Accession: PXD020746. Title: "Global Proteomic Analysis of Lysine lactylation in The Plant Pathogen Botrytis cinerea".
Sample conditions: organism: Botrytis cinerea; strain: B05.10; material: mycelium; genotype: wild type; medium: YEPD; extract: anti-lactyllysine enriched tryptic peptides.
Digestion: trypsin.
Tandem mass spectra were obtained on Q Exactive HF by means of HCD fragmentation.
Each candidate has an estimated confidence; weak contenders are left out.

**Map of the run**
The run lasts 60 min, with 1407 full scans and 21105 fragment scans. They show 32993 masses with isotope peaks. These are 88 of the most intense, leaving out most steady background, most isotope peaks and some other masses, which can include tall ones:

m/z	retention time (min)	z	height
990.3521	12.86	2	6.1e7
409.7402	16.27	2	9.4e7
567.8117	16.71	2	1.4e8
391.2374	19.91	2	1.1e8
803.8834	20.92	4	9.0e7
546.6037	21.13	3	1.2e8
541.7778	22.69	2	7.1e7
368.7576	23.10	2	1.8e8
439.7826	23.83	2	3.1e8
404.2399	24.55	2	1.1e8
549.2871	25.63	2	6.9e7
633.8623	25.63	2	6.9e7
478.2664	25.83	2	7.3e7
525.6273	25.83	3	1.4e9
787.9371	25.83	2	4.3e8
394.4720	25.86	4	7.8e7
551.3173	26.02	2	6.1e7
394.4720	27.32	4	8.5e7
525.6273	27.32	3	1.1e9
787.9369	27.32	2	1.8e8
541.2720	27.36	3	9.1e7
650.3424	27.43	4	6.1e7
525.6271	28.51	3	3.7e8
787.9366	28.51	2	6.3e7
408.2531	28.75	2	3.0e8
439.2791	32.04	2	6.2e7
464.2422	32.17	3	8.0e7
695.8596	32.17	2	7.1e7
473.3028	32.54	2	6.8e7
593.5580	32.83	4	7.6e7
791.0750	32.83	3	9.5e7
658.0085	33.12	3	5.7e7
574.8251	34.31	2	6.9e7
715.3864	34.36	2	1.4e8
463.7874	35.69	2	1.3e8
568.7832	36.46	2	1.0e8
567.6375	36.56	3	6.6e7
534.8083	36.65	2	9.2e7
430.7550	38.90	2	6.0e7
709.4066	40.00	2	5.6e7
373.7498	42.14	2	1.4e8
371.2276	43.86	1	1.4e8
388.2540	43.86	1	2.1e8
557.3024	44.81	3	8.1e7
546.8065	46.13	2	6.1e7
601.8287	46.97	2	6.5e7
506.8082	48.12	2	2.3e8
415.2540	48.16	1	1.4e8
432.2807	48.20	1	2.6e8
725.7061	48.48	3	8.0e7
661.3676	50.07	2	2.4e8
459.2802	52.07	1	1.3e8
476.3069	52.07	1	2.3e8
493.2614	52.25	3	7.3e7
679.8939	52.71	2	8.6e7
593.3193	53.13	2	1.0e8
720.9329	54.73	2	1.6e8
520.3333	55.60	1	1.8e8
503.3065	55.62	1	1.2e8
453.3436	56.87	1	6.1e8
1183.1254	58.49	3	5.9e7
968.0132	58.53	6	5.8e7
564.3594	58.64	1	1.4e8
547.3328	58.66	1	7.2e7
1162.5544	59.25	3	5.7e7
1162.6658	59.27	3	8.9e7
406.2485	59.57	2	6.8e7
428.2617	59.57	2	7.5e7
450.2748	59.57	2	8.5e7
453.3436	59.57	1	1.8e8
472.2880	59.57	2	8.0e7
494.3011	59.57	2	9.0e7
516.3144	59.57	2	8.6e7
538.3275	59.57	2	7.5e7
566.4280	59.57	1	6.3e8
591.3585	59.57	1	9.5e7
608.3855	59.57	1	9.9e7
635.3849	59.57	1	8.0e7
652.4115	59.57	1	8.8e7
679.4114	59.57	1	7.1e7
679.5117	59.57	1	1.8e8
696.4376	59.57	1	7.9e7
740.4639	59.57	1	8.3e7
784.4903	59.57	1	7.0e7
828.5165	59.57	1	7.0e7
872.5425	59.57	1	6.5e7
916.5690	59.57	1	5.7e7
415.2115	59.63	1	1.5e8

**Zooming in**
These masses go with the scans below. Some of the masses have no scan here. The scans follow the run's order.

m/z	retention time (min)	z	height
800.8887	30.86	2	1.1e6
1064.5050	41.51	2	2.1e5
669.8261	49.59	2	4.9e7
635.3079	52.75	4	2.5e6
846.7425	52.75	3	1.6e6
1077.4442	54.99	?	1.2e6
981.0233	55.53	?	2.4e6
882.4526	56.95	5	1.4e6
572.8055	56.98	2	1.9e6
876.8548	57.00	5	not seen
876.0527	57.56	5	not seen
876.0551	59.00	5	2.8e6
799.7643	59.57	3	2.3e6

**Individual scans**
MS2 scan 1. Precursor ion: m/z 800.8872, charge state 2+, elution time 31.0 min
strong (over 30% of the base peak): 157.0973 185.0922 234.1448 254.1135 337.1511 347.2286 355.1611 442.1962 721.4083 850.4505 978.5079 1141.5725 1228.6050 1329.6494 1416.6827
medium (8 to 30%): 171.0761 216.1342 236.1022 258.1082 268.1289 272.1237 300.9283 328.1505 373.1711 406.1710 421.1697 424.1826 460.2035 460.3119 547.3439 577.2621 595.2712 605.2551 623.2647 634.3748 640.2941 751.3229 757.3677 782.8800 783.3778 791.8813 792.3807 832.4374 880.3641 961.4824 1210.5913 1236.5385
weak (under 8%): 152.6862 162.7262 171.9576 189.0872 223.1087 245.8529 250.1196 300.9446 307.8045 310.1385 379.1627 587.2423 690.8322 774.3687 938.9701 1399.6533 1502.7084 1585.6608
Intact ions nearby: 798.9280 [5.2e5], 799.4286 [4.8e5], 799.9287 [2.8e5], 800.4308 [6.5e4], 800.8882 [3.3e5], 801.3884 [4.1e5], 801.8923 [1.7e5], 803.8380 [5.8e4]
Top candidate: SPSTSYQESSSLLSK
Confidence in the match: 0.99
Other candidates: n/a
Interpreted peaks: 234.1448 is y2, 347.2286 is y3, 460.3119 is y4, 547.3439 is y5, 634.3748 is y6, 721.4083 is y7, 850.4505 is y8, 978.5079 is y9, 1141.5725 is y10, 1228.6050 is y11, 1329.6494 is y12, 1416.6827 is y13, 757.3677 is y14²⁺, 185.0922 is b2, 272.1237 is b3, 373.1711 is b4, 460.2035 is b5, 623.2647 is b6, 751.3229 is b7, 880.3641 is b8, 216.1342 is y2-H2O, 832.4374 is y8-H2O, 961.4824 is y9-NH3, 1210.5913 is y11-H2O, 1399.6533 is y13-NH3, 254.1135 is b3-H2O, 355.1611 is b4-H2O, 442.1962 is b5-H2O, 605.2551 is b6-H2O, 1236.5385 is b12-H2O, 157.0973 is a2, 595.2712 is a6, 791.8813 is precursor-H2O²⁺, 792.3807 is precursor-NH3²⁺, 171.0761 is internal-ST-H2O, 189.0872 is internal-ST, 258.1082 is internal-QE, 379.1627 is internal-SYQ, 421.1697 is internal-YQE

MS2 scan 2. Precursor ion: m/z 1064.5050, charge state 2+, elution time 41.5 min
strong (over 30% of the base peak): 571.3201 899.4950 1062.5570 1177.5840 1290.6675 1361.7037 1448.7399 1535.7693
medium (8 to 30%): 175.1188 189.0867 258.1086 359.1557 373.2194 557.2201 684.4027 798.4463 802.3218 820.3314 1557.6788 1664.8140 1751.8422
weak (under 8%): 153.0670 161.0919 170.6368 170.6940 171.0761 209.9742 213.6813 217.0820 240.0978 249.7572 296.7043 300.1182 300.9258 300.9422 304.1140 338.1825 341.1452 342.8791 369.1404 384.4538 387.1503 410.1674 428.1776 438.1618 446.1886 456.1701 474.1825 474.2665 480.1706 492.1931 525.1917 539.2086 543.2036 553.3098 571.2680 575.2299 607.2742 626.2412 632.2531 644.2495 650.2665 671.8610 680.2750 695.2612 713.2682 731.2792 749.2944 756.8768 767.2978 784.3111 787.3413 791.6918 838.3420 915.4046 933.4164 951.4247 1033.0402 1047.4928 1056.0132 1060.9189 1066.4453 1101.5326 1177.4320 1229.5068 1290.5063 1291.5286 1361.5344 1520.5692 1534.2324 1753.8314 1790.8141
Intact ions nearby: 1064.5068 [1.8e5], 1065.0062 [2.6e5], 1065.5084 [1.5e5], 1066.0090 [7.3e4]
Top candidate: TSSTSESSAIDYTNLPTPTR
Confidence in the match: 0.99
Other candidates: n/a
Interpreted peaks: 175.1188 is y1, 373.2194 is y3, 474.2665 is y4, 571.3201 is y5, 684.4027 is y6, 798.4463 is y7, 899.4950 is y8, 1062.5570 is y9, 1177.5840 is y10, 1290.6675 is y11, 1361.7037 is y12, 1448.7399 is y13, 1535.7693 is y14, 1664.8140 is y15, 1751.8422 is y16, 189.0867 is b2, 680.2750 is b7, 767.2978 is b8, 838.3420 is b9, 951.4247 is b10, 1066.4453 is b11, 1229.5068 is b12, 1557.6788 is b15, 553.3098 is y5-H2O, 171.0761 is b2-H2O, 258.1086 is b3-H2O, 359.1557 is b4-H2O, 446.1886 is b5-H2O, 575.2299 is b6-H2O, 749.2944 is b8-H2O, 820.3314 is b9-H2O, 933.4164 is b10-H2O, 161.0919 is a2, 217.0820 is internal-SE, 304.1140 is internal-SES

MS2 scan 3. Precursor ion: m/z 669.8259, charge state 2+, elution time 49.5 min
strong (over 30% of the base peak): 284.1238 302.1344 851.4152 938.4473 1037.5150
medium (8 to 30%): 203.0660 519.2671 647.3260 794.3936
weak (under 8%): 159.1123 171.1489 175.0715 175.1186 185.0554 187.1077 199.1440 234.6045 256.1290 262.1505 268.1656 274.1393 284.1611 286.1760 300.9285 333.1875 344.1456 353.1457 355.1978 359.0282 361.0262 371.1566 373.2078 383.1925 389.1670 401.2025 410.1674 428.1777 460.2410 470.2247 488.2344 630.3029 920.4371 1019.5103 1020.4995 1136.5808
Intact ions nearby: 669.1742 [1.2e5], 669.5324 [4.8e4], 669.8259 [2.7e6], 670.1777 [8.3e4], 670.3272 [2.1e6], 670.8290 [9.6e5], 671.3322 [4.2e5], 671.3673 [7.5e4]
Top candidate: DSVVSGFQWASR
Confidence in the match: 0.99
Other candidates: n/a
Interpreted peaks: 175.1186 is y1, 262.1505 is y2, 333.1875 is y3, 519.2671 is y4, 647.3260 is y5, 794.3936 is y6, 851.4152 is y7, 938.4473 is y8, 1037.5150 is y9, 1136.5808 is y10, 203.0660 is b2, 302.1344 is b3, 401.2025 is b4, 488.2344 is b5, 630.3029 is y5-NH3, 920.4371 is y8-H2O, 1019.5103 is y9-H2O, 185.0554 is b2-H2O, 284.1238 is b3-H2O, 383.1925 is b4-H2O, 470.2247 is b5-H2O, 175.0715 is a2, 274.1393 is a3, 373.2078 is a4, 460.2410 is a5, 159.1123 is internal-SV-CO, 171.1489 is internal-VV-CO, 187.1077 is internal-SV, 199.1440 is internal-VV, 268.1656 is internal-SVV-H2O, 286.1760 is internal-SVV

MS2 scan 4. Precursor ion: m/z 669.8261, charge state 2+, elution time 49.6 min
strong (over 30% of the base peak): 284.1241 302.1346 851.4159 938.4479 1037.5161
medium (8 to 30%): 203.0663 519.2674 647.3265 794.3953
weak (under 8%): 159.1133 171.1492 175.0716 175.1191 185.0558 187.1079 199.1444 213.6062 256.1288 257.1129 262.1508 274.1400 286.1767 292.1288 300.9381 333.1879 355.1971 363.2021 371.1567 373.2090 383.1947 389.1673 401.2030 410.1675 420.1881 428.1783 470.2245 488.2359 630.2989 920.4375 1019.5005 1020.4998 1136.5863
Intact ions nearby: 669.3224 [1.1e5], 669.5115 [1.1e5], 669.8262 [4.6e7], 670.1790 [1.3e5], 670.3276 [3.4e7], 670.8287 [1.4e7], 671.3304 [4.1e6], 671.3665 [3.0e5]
Same precursor as scan 3 and at about the same time. The peaks in common include that scan's y3, y4, y5, y6, y7, y8, y9 and y10.
Top candidate: DSVVSGFQWASR
Confidence in the match: 0.99
Other candidates: n/a
Interpreted peaks: 175.1191 is y1, 262.1508 is y2, 333.1879 is y3, 519.2674 is y4, 647.3265 is y5, 794.3953 is y6, 851.4159 is y7, 938.4479 is y8, 1037.5161 is y9, 1136.5863 is y10, 203.0663 is b2, 302.1346 is b3, 401.2030 is b4, 488.2359 is b5, 630.2989 is y5-NH3, 920.4375 is y8-H2O, 1019.5005 is y9-H2O, 185.0558 is b2-H2O, 284.1241 is b3-H2O, 383.1947 is b4-H2O, 470.2245 is b5-H2O, 175.0716 is a2, 274.1400 is a3, 373.2090 is a4, 159.1133 is internal-SV-CO, 171.1492 is internal-VV-CO, 187.1079 is internal-SV, 199.1444 is internal-VV, 286.1767 is internal-SVV, 292.1288 is internal-SGF, 420.1881 is internal-SGFQ, 1020.4998 is y9-H2O iso1

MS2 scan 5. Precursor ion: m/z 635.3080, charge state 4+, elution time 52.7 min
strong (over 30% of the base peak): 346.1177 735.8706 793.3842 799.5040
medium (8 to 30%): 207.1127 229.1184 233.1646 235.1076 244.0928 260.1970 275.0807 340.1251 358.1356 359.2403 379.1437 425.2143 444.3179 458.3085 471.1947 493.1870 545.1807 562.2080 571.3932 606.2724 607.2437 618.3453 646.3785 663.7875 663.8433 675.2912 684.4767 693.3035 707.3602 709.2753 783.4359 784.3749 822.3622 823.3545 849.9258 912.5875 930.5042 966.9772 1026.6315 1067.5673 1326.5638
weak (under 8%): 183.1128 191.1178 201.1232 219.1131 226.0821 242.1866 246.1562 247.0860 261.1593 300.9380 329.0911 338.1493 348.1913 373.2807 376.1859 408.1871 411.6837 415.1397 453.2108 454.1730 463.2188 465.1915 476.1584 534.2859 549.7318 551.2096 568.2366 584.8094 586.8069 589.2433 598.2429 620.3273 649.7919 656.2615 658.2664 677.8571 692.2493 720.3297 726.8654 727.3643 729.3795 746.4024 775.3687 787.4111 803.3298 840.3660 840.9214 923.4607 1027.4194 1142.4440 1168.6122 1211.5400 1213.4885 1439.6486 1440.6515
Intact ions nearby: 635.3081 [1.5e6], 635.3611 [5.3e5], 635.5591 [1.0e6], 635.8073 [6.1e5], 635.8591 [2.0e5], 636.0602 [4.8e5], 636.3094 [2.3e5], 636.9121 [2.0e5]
Top candidate: NC[Carbamidomethyl]AFISFLDGSSATHFHSDAILK
Confidence in the match: 0.99
Other candidates: n/a
Interpreted peaks: 260.1970 is y2, 373.2807 is y3, 444.3179 is y4, 646.3785 is y6, 783.4359 is y7, 930.5042 is y8, 1067.5673 is y9, 534.2859 is y9²⁺, 1168.6122 is y10, 584.8094 is y10²⁺, 620.3273 is y11²⁺, 663.8433 is y12²⁺, 707.3602 is y13²⁺, 735.8706 is y14²⁺, 793.3842 is y15²⁺, 849.9258 is y16²⁺, 923.4607 is y17²⁺, 966.9772 is y18²⁺, 275.0807 is b2, 346.1177 is b3, 493.1870 is b4, 606.2724 is b5, 693.3035 is b6, 840.3660 is b7, 242.1866 is y2-H2O, 726.8654 is y14-H2O²⁺, 727.3643 is y14-NH3²⁺, 784.3749 is y15-H2O²⁺, 840.9214 is y16-H2O²⁺, 329.0911 is b3-NH3, 476.1584 is b4-NH3, 589.2433 is b5-NH3, 675.2912 is b6-H2O, 822.3622 is b7-H2O, 247.0860 is a2, 465.1915 is a4, 183.1128 is internal-IS-H2O, 191.1178 is internal-AF-CO, 201.1232 is internal-IS, 207.1127 is internal-SF-CO, 219.1131 is internal-AF, 229.1184 is internal-LD, 233.1646 is internal-FI-CO, 235.1076 is internal-SF, 261.1593 is internal-FI, 340.1251 is internal-HSD, 348.1913 is internal-FIS, 376.1859 is internal-FLD, 379.1437 is internal-C[Carbamidomethyl]AF, 463.2188 is internal-SFLD

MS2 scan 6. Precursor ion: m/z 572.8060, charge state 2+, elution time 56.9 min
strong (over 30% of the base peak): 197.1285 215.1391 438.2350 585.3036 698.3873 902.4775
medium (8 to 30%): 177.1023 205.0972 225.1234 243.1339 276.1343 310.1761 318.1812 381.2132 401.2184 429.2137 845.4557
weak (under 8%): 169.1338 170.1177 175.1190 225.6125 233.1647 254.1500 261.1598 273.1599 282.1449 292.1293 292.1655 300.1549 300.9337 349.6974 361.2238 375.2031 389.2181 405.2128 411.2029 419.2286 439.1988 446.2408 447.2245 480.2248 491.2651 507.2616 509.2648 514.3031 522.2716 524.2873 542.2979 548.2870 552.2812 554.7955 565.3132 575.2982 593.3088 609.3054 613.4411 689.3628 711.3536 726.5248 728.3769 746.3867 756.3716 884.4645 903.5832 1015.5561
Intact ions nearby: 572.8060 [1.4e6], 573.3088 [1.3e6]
Top candidate: EIGFLFGAYK
Confidence in the match: 0.99
Other candidates: n/a
Interpreted peaks: 310.1761 is y2, 381.2132 is y3, 438.2350 is y4, 585.3036 is y5, 698.3873 is y6, 349.6974 is y6²⁺, 845.4557 is y7, 902.4775 is y8, 1015.5561 is y9, 243.1339 is b2, 300.1549 is b3, 447.2245 is b4, 292.1655 is y2-H2O, 225.1234 is b2-H2O, 282.1449 is b3-H2O, 429.2137 is b4-H2O, 542.2979 is b5-H2O, 689.3628 is b6-H2O, 746.3867 is b7-H2O, 215.1391 is a2, 419.2286 is a4, 177.1023 is internal-GF-CO, 205.0972 is internal-GF, 233.1647 is internal-FL-CO, 261.1598 is internal-FL, 276.1343 is internal-FGA, 292.1293 is internal-GAY, 318.1812 is internal-IGF, 389.2181 is internal-LFGA, 439.1988 is internal-FGAY

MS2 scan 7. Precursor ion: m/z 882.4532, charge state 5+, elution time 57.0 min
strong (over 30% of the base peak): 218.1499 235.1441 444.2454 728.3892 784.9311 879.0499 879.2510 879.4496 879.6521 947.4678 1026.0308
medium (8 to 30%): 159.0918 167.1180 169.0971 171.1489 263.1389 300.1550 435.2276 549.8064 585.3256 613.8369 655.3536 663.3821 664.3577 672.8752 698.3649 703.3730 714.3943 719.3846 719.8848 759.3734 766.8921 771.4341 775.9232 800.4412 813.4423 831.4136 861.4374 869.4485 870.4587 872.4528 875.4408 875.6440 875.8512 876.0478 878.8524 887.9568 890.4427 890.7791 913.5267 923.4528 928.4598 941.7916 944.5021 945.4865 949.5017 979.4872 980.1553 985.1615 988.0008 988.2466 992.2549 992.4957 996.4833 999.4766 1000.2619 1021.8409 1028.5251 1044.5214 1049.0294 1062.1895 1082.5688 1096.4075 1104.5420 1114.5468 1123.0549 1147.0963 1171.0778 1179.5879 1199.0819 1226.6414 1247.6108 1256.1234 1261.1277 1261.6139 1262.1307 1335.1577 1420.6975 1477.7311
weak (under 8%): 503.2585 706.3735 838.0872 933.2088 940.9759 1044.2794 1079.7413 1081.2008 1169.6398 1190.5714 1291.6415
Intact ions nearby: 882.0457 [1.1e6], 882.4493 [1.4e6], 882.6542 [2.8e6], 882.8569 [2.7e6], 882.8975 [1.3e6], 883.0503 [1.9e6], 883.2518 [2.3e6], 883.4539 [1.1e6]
Top candidate: GEILHLHIGQAGTQLGNSAW[Dioxidation]ELYLLEHGLLQDGRPDPEAK
Confidence in the match: 0.90
Other candidates: n/a
Interpreted peaks: 218.1499 is y2, 444.2454 is y4, 869.4485 is y8, 435.2276 is y8²⁺, 698.3649 is y13²⁺, 766.8921 is y14²⁺, 831.4136 is y15²⁺, 887.9568 is y16²⁺, 944.5021 is y17²⁺, 1026.0308 is y18²⁺, 1082.5688 is y19²⁺, 1147.0963 is y20²⁺, 1256.1234 is y21²⁺, 1291.6415 is y22²⁺, 861.4374 is y22³⁺, 1335.1577 is y23²⁺, 890.4427 is y23³⁺, 928.4598 is y24³⁺, 1420.6975 is y25²⁺, 947.4678 is y25³⁺, 985.1615 is y26³⁺, 300.1550 is b3, 663.3821 is b6, 800.4412 is b7, 913.5267 is b8, 549.8064 is b10²⁺, 1169.6398 is b11, 585.3256 is b11²⁺, 613.8369 is b12²⁺, 664.3577 is b13²⁺, 728.3892 is b14²⁺, 784.9311 is b15²⁺, 813.4423 is b16²⁺, 870.4587 is b17²⁺, 949.5017 is b19²⁺, 1123.0549 is b21²⁺, 1179.5879 is b22²⁺, 1261.1277 is b23²⁺, 879.4496 is y16-NH3²⁺, 1247.6108 is y21-NH3²⁺, 655.3536 is b13-H2O²⁺, 719.3846 is b14-H2O²⁺, 775.9232 is b15-H2O²⁺, 940.9759 is b19-NH3²⁺, 1114.5468 is b21-NH3²⁺, 1171.0778 is b22-NH3²⁺, 878.8524 is precursor-H2O⁵⁺, 879.0499 is precursor-NH3⁵⁺, 159.0918 is W immonium, 719.8848 is b14-H2O²⁺ iso1, 879.2510 is precursor-NH3⁵⁺ iso1, 890.7791 is y23³⁺ iso1

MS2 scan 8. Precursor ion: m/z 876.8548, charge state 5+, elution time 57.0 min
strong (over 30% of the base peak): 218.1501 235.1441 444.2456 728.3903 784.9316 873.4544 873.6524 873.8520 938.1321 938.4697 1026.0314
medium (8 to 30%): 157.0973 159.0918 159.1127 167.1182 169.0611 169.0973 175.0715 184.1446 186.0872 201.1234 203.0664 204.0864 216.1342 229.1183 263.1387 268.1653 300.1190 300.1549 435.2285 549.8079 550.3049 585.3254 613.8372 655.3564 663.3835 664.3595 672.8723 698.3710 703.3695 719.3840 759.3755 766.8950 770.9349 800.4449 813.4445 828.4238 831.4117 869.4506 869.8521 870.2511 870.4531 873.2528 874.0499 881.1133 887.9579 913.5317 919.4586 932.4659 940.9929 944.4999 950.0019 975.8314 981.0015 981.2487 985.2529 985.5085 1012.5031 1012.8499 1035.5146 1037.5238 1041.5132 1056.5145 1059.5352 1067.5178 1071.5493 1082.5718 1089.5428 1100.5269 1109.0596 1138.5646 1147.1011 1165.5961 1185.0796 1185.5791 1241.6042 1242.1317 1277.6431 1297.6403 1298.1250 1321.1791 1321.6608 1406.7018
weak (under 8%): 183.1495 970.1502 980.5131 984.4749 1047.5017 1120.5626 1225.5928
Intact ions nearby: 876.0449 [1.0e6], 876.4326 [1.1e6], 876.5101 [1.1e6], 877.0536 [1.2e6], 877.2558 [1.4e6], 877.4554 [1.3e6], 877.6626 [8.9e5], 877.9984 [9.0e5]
Against scan 7, the neutral mass is about 27.99 Da lighter. Shared peaks include that scan's y13²⁺, y14²⁺, y15²⁺, y16²⁺, y17²⁺, y18²⁺, y19²⁺ and y20²⁺. Shifted by that mass, divided by the ion's charge: that scan's b21²⁺ to 1109.0596, b22²⁺ to 1165.5961, y21²⁺ to 1242.1317, y22²⁺ to 1277.6431, y23²⁺ to 1321.1791.
Top candidate: GEILHLHIGQAGTQLGNSAW[Trp->Kynurenin]ELYLLEHGLLQDGRPDPEAK
Confidence in the match: 0.90
Other candidates: n/a
Interpreted peaks: 218.1501 is y2, 444.2456 is y4, 869.4506 is y8, 435.2285 is y8²⁺, 984.4749 is y9, 698.3710 is y13²⁺, 766.8950 is y14²⁺, 831.4117 is y15²⁺, 887.9579 is y16²⁺, 944.4999 is y17²⁺, 1026.0314 is y18²⁺, 1082.5718 is y19²⁺, 1147.1011 is y20²⁺, 1242.1317 is y21²⁺, 828.4238 is y21³⁺, 1277.6431 is y22²⁺, 1321.1791 is y23²⁺, 881.1133 is y23³⁺, 1406.7018 is y25²⁺, 938.1321 is y25³⁺, 975.8314 is y26³⁺, 300.1549 is b3, 550.3049 is b5, 663.3835 is b6, 800.4449 is b7, 913.5317 is b8, 549.8079 is b10²⁺, 585.3254 is b11²⁺, 613.8372 is b12²⁺, 664.3595 is b13²⁺, 728.3903 is b14²⁺, 784.9316 is b15²⁺, 813.4445 is b16²⁺, 870.4531 is b17²⁺, 1109.0596 is b21²⁺, 1165.5961 is b22²⁺, 201.1234 is y2-NH3, 1321.6608 is y12-NH3, 169.0611 is b2-H2O, 655.3564 is b13-H2O²⁺, 719.3840 is b14-H2O²⁺, 940.9929 is b19-NH3²⁺, 873.2528 is precursor-H2O⁵⁺, 873.4544 is precursor-NH3⁵⁺, 186.0872 is internal-GQ, 159.0918 is W immonium, 873.6524 is precursor-NH3⁵⁺ iso1, 873.8520 is precursor-NH3⁵⁺ iso2, 874.0499 is precursor-NH3⁵⁺ iso3, 938.4697 is y25³⁺ iso1

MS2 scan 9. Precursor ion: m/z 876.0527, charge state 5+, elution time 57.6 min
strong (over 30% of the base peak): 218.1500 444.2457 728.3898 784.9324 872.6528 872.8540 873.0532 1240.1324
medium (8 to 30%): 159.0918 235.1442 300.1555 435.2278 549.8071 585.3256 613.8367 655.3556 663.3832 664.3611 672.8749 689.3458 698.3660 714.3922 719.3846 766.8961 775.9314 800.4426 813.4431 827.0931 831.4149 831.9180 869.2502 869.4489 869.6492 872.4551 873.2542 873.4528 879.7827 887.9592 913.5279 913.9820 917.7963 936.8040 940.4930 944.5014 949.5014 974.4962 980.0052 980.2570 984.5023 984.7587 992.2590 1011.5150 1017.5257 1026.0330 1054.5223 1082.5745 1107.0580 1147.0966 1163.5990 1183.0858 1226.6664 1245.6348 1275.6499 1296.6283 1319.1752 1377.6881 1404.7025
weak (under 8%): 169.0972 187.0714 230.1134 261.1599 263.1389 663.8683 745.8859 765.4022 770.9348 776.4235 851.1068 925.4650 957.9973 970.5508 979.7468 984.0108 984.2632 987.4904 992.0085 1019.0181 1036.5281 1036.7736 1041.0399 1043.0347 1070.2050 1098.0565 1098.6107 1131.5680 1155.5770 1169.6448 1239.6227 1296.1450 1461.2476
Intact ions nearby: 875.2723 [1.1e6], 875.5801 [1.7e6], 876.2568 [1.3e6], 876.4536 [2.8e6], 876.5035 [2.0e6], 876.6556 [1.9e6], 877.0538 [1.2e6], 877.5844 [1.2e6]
Relative to scan 8, this peptide measures about 4.01 Da lighter. Recurring here: scan 8's y13²⁺, y14²⁺, y15²⁺, y16²⁺, y17²⁺, y18²⁺, y19²⁺ and y20²⁺. Shifted by that mass, divided by the ion's charge: that scan's b21²⁺ to 1107.0580, b22²⁺ to 1163.5990, y21²⁺ to 1240.1324, y21³⁺ to 827.0931, y22²⁺ to 1275.6499.
Top candidate: GEILHLHIGQAGTQLGNSAWELYLLEHGLLQDGRPDPEAK
Confidence in the match: 0.99
Other candidates: n/a
Interpreted peaks: 218.1500 is y2, 444.2457 is y4, 869.4489 is y8, 435.2278 is y8²⁺, 698.3660 is y13²⁺, 766.8961 is y14²⁺, 831.4149 is y15²⁺, 887.9592 is y16²⁺, 944.5014 is y17²⁺, 1026.0330 is y18²⁺, 1082.5745 is y19²⁺, 1147.0966 is y20²⁺, 1240.1324 is y21²⁺, 827.0931 is y21³⁺, 1275.6499 is y22²⁺, 1319.1752 is y23²⁺, 879.7827 is y23³⁺, 917.7963 is y24³⁺, 1404.7025 is y25²⁺, 936.8040 is y25³⁺, 1461.2476 is y26²⁺, 974.4962 is y26³⁺, 187.0714 is b2, 300.1555 is b3, 663.3832 is b6, 800.4426 is b7, 913.5279 is b8, 970.5508 is b9, 1098.6107 is b10, 549.8071 is b10²⁺, 1169.6448 is b11, 585.3256 is b11²⁺, 1226.6664 is b12, 613.8367 is b12²⁺, 664.3611 is b13²⁺, 728.3898 is b14²⁺, 784.9324 is b15²⁺, 813.4431 is b16²⁺, 913.9820 is b18²⁺, 949.5014 is b19²⁺, 1107.0580 is b21²⁺, 1163.5990 is b22²⁺, 1017.5257 is y18-NH3²⁺, 655.3556 is b13-H2O²⁺, 719.3846 is b14-H2O²⁺, 775.9314 is b15-H2O²⁺, 776.4235 is b15-NH3²⁺, 940.4930 is b19-H2O²⁺, 1098.0565 is b21-H2O²⁺, 872.4551 is precursor-H2O⁵⁺, 872.6528 is precursor-NH3⁵⁺, 230.1134 is internal-TQ, 159.0918 is W immonium, 831.9180 is y15²⁺ iso1, 872.8540 is precursor-NH3⁵⁺ iso1, 873.0532 is precursor-NH3⁵⁺ iso2, 873.2542 is precursor-NH3⁵⁺ iso3

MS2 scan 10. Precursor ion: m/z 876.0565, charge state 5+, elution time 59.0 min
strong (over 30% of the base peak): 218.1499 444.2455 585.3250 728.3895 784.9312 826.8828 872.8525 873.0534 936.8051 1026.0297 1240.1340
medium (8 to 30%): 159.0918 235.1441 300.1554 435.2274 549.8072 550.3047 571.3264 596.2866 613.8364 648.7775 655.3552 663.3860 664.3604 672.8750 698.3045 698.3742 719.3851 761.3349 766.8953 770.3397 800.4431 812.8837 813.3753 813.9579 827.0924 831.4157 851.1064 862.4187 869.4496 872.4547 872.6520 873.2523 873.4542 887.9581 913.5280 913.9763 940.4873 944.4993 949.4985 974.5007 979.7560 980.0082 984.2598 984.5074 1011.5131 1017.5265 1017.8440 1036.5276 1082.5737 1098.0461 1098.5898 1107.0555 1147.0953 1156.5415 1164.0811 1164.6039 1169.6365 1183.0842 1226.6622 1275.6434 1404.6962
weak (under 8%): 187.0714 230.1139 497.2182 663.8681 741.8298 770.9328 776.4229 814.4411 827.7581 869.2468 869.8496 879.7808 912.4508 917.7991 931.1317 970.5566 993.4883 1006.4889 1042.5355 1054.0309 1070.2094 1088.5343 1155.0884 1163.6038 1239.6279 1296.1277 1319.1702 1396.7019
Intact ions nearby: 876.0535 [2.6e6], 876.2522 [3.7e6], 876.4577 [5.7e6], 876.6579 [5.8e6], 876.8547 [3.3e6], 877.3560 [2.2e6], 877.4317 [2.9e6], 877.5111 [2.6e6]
Same precursor as scan 9. Shared peaks include scan 9's y21³⁺, y22²⁺, y23²⁺, y23³⁺, y24³⁺, y25²⁺, y25³⁺ and y26³⁺.
Top candidate: GEILHLHIGQAGTQLGNSAWELYLLEHGLLQDGRPDPEAK
Confidence in the match: 0.99
Other candidates: n/a
Interpreted peaks: 218.1499 is y2, 444.2455 is y4, 869.4496 is y8, 435.2274 is y8²⁺, 766.8953 is y14²⁺, 831.4157 is y15²⁺, 887.9581 is y16²⁺, 944.4993 is y17²⁺, 1026.0297 is y18²⁺, 1082.5737 is y19²⁺, 1147.0953 is y20²⁺, 1240.1340 is y21²⁺, 827.0924 is y21³⁺, 1275.6434 is y22²⁺, 1319.1702 is y23²⁺, 879.7808 is y23³⁺, 917.7991 is y24³⁺, 1404.6962 is y25²⁺, 936.8051 is y25³⁺, 974.5007 is y26³⁺, 187.0714 is b2, 300.1554 is b3, 663.3860 is b6, 800.4431 is b7, 913.5280 is b8, 549.8072 is b10²⁺, 1169.6365 is b11, 585.3250 is b11²⁺, 1226.6622 is b12, 613.8364 is b12²⁺, 664.3604 is b13²⁺, 728.3895 is b14²⁺, 784.9312 is b15²⁺, 913.9763 is b18²⁺, 949.4985 is b19²⁺, 1042.5355 is b20²⁺, 1107.0555 is b21²⁺, 1163.6038 is b22²⁺, 1017.5265 is y18-NH3²⁺, 655.3552 is b13-H2O²⁺, 719.3851 is b14-H2O²⁺, 776.4229 is b15-NH3²⁺, 940.4873 is b19-H2O²⁺, 1098.0461 is b21-H2O²⁺, 1155.0884 is b22-NH3²⁺, 872.4547 is precursor-H2O⁵⁺, 872.6520 is precursor-NH3⁵⁺, 230.1139 is internal-TQ, 159.0918 is W immonium, 550.3047 is b10²⁺ iso1, 872.8525 is precursor-NH3⁵⁺ iso1, 873.0534 is precursor-NH3⁵⁺ iso2, 873.2523 is precursor-NH3⁵⁺ iso3

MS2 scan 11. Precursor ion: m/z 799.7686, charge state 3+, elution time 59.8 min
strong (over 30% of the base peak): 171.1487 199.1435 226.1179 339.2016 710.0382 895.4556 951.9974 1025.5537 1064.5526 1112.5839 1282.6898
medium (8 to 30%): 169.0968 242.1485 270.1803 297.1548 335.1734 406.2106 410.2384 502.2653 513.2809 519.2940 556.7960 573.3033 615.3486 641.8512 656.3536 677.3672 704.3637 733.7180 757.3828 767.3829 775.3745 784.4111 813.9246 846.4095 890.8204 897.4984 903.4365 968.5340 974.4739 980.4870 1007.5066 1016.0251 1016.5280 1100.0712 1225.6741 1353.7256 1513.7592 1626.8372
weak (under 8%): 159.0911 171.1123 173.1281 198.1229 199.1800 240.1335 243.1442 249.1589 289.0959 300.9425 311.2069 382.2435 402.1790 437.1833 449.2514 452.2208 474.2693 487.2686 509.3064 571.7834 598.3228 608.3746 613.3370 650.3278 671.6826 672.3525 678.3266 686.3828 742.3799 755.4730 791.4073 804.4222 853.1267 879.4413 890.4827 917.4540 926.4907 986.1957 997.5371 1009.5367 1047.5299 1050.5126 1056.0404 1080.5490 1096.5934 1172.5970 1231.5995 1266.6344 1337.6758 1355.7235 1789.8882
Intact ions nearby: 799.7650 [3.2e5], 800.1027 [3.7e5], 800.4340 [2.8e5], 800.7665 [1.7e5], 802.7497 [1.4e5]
Top candidate: VVAPQLYLC[Carbamidomethyl]AGISGAIQHLAGMK
Confidence in the match: 0.90
Other candidates: n/a
Interpreted peaks: 335.1734 is y3, 406.2106 is y4, 519.2940 is y5, 656.3536 is y6, 784.4111 is y7, 897.4984 is y8, 449.2514 is y8²⁺, 968.5340 is y9, 1025.5537 is y10, 513.2809 is y10²⁺, 1112.5839 is y11, 556.7960 is y11²⁺, 1225.6741 is y12, 613.3370 is y12²⁺, 1282.6898 is y13, 641.8512 is y13²⁺, 1353.7256 is y14, 677.3672 is y14²⁺, 1513.7592 is y15, 757.3828 is y15²⁺, 1626.8372 is y16, 813.9246 is y16²⁺, 1789.8882 is y17, 895.4556 is y17²⁺, 951.9974 is y18²⁺, 1016.0251 is y19²⁺, 1064.5526 is y20²⁺, 710.0382 is y20³⁺, 1100.0712 is y21²⁺, 733.7180 is y21³⁺, 199.1435 is b2, 270.1803 is b3, 608.3746 is b6, 502.2653 is y5-NH3, 767.3829 is y7-NH3, 1007.5066 is y19-NH3²⁺, 1056.0404 is y20-NH3²⁺, 171.1487 is a2, 169.0968 is internal-AP, 171.1123 is internal-VA, 198.1229 is internal-PQ-CO, 226.1179 is internal-PQ, 242.1485 is internal-QL, 289.0959 is internal-C[Carbamidomethyl]AG, 297.1548 is internal-APQ, 339.2016 is internal-PQL, 402.1790 is internal-LC[Carbamidomethyl]AG, 410.2384 is internal-APQL, 437.1833 is internal-YLC[Carbamidomethyl], 615.3486 is internal-PQLYL, 775.3745 is internal-PQLYLC[Carbamidomethyl], 1016.5280 is y19²⁺ iso1

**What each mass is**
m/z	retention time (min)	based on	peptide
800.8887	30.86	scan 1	SPSTSYQESSSLLSK
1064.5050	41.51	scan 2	TSSTSESSAIDYTNLPTPTR
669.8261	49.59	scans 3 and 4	DSVVSGFQWASR
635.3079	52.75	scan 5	NC[Carbamidomethyl]AFISFLDGSSATHFHSDAILK
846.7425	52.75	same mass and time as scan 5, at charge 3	NC[Carbamidomethyl]AFISFLDGSSATHFHSDAILK
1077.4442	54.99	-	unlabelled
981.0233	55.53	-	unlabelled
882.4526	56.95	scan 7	GEILHLHIGQAGTQLGNSAW[Dioxidation]ELYLLEHGLLQDGRPDPEAK
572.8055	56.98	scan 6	EIGFLFGAYK
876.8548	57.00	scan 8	GEILHLHIGQAGTQLGNSAW[Trp->Kynurenin]ELYLLEHGLLQDGRPDPEAK
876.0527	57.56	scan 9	GEILHLHIGQAGTQLGNSAWELYLLEHGLLQDGRPDPEAK
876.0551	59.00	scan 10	GEILHLHIGQAGTQLGNSAWELYLLEHGLLQDGRPDPEAK
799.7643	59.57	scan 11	VVAPQLYLC[Carbamidomethyl]AGISGAIQHLAGMK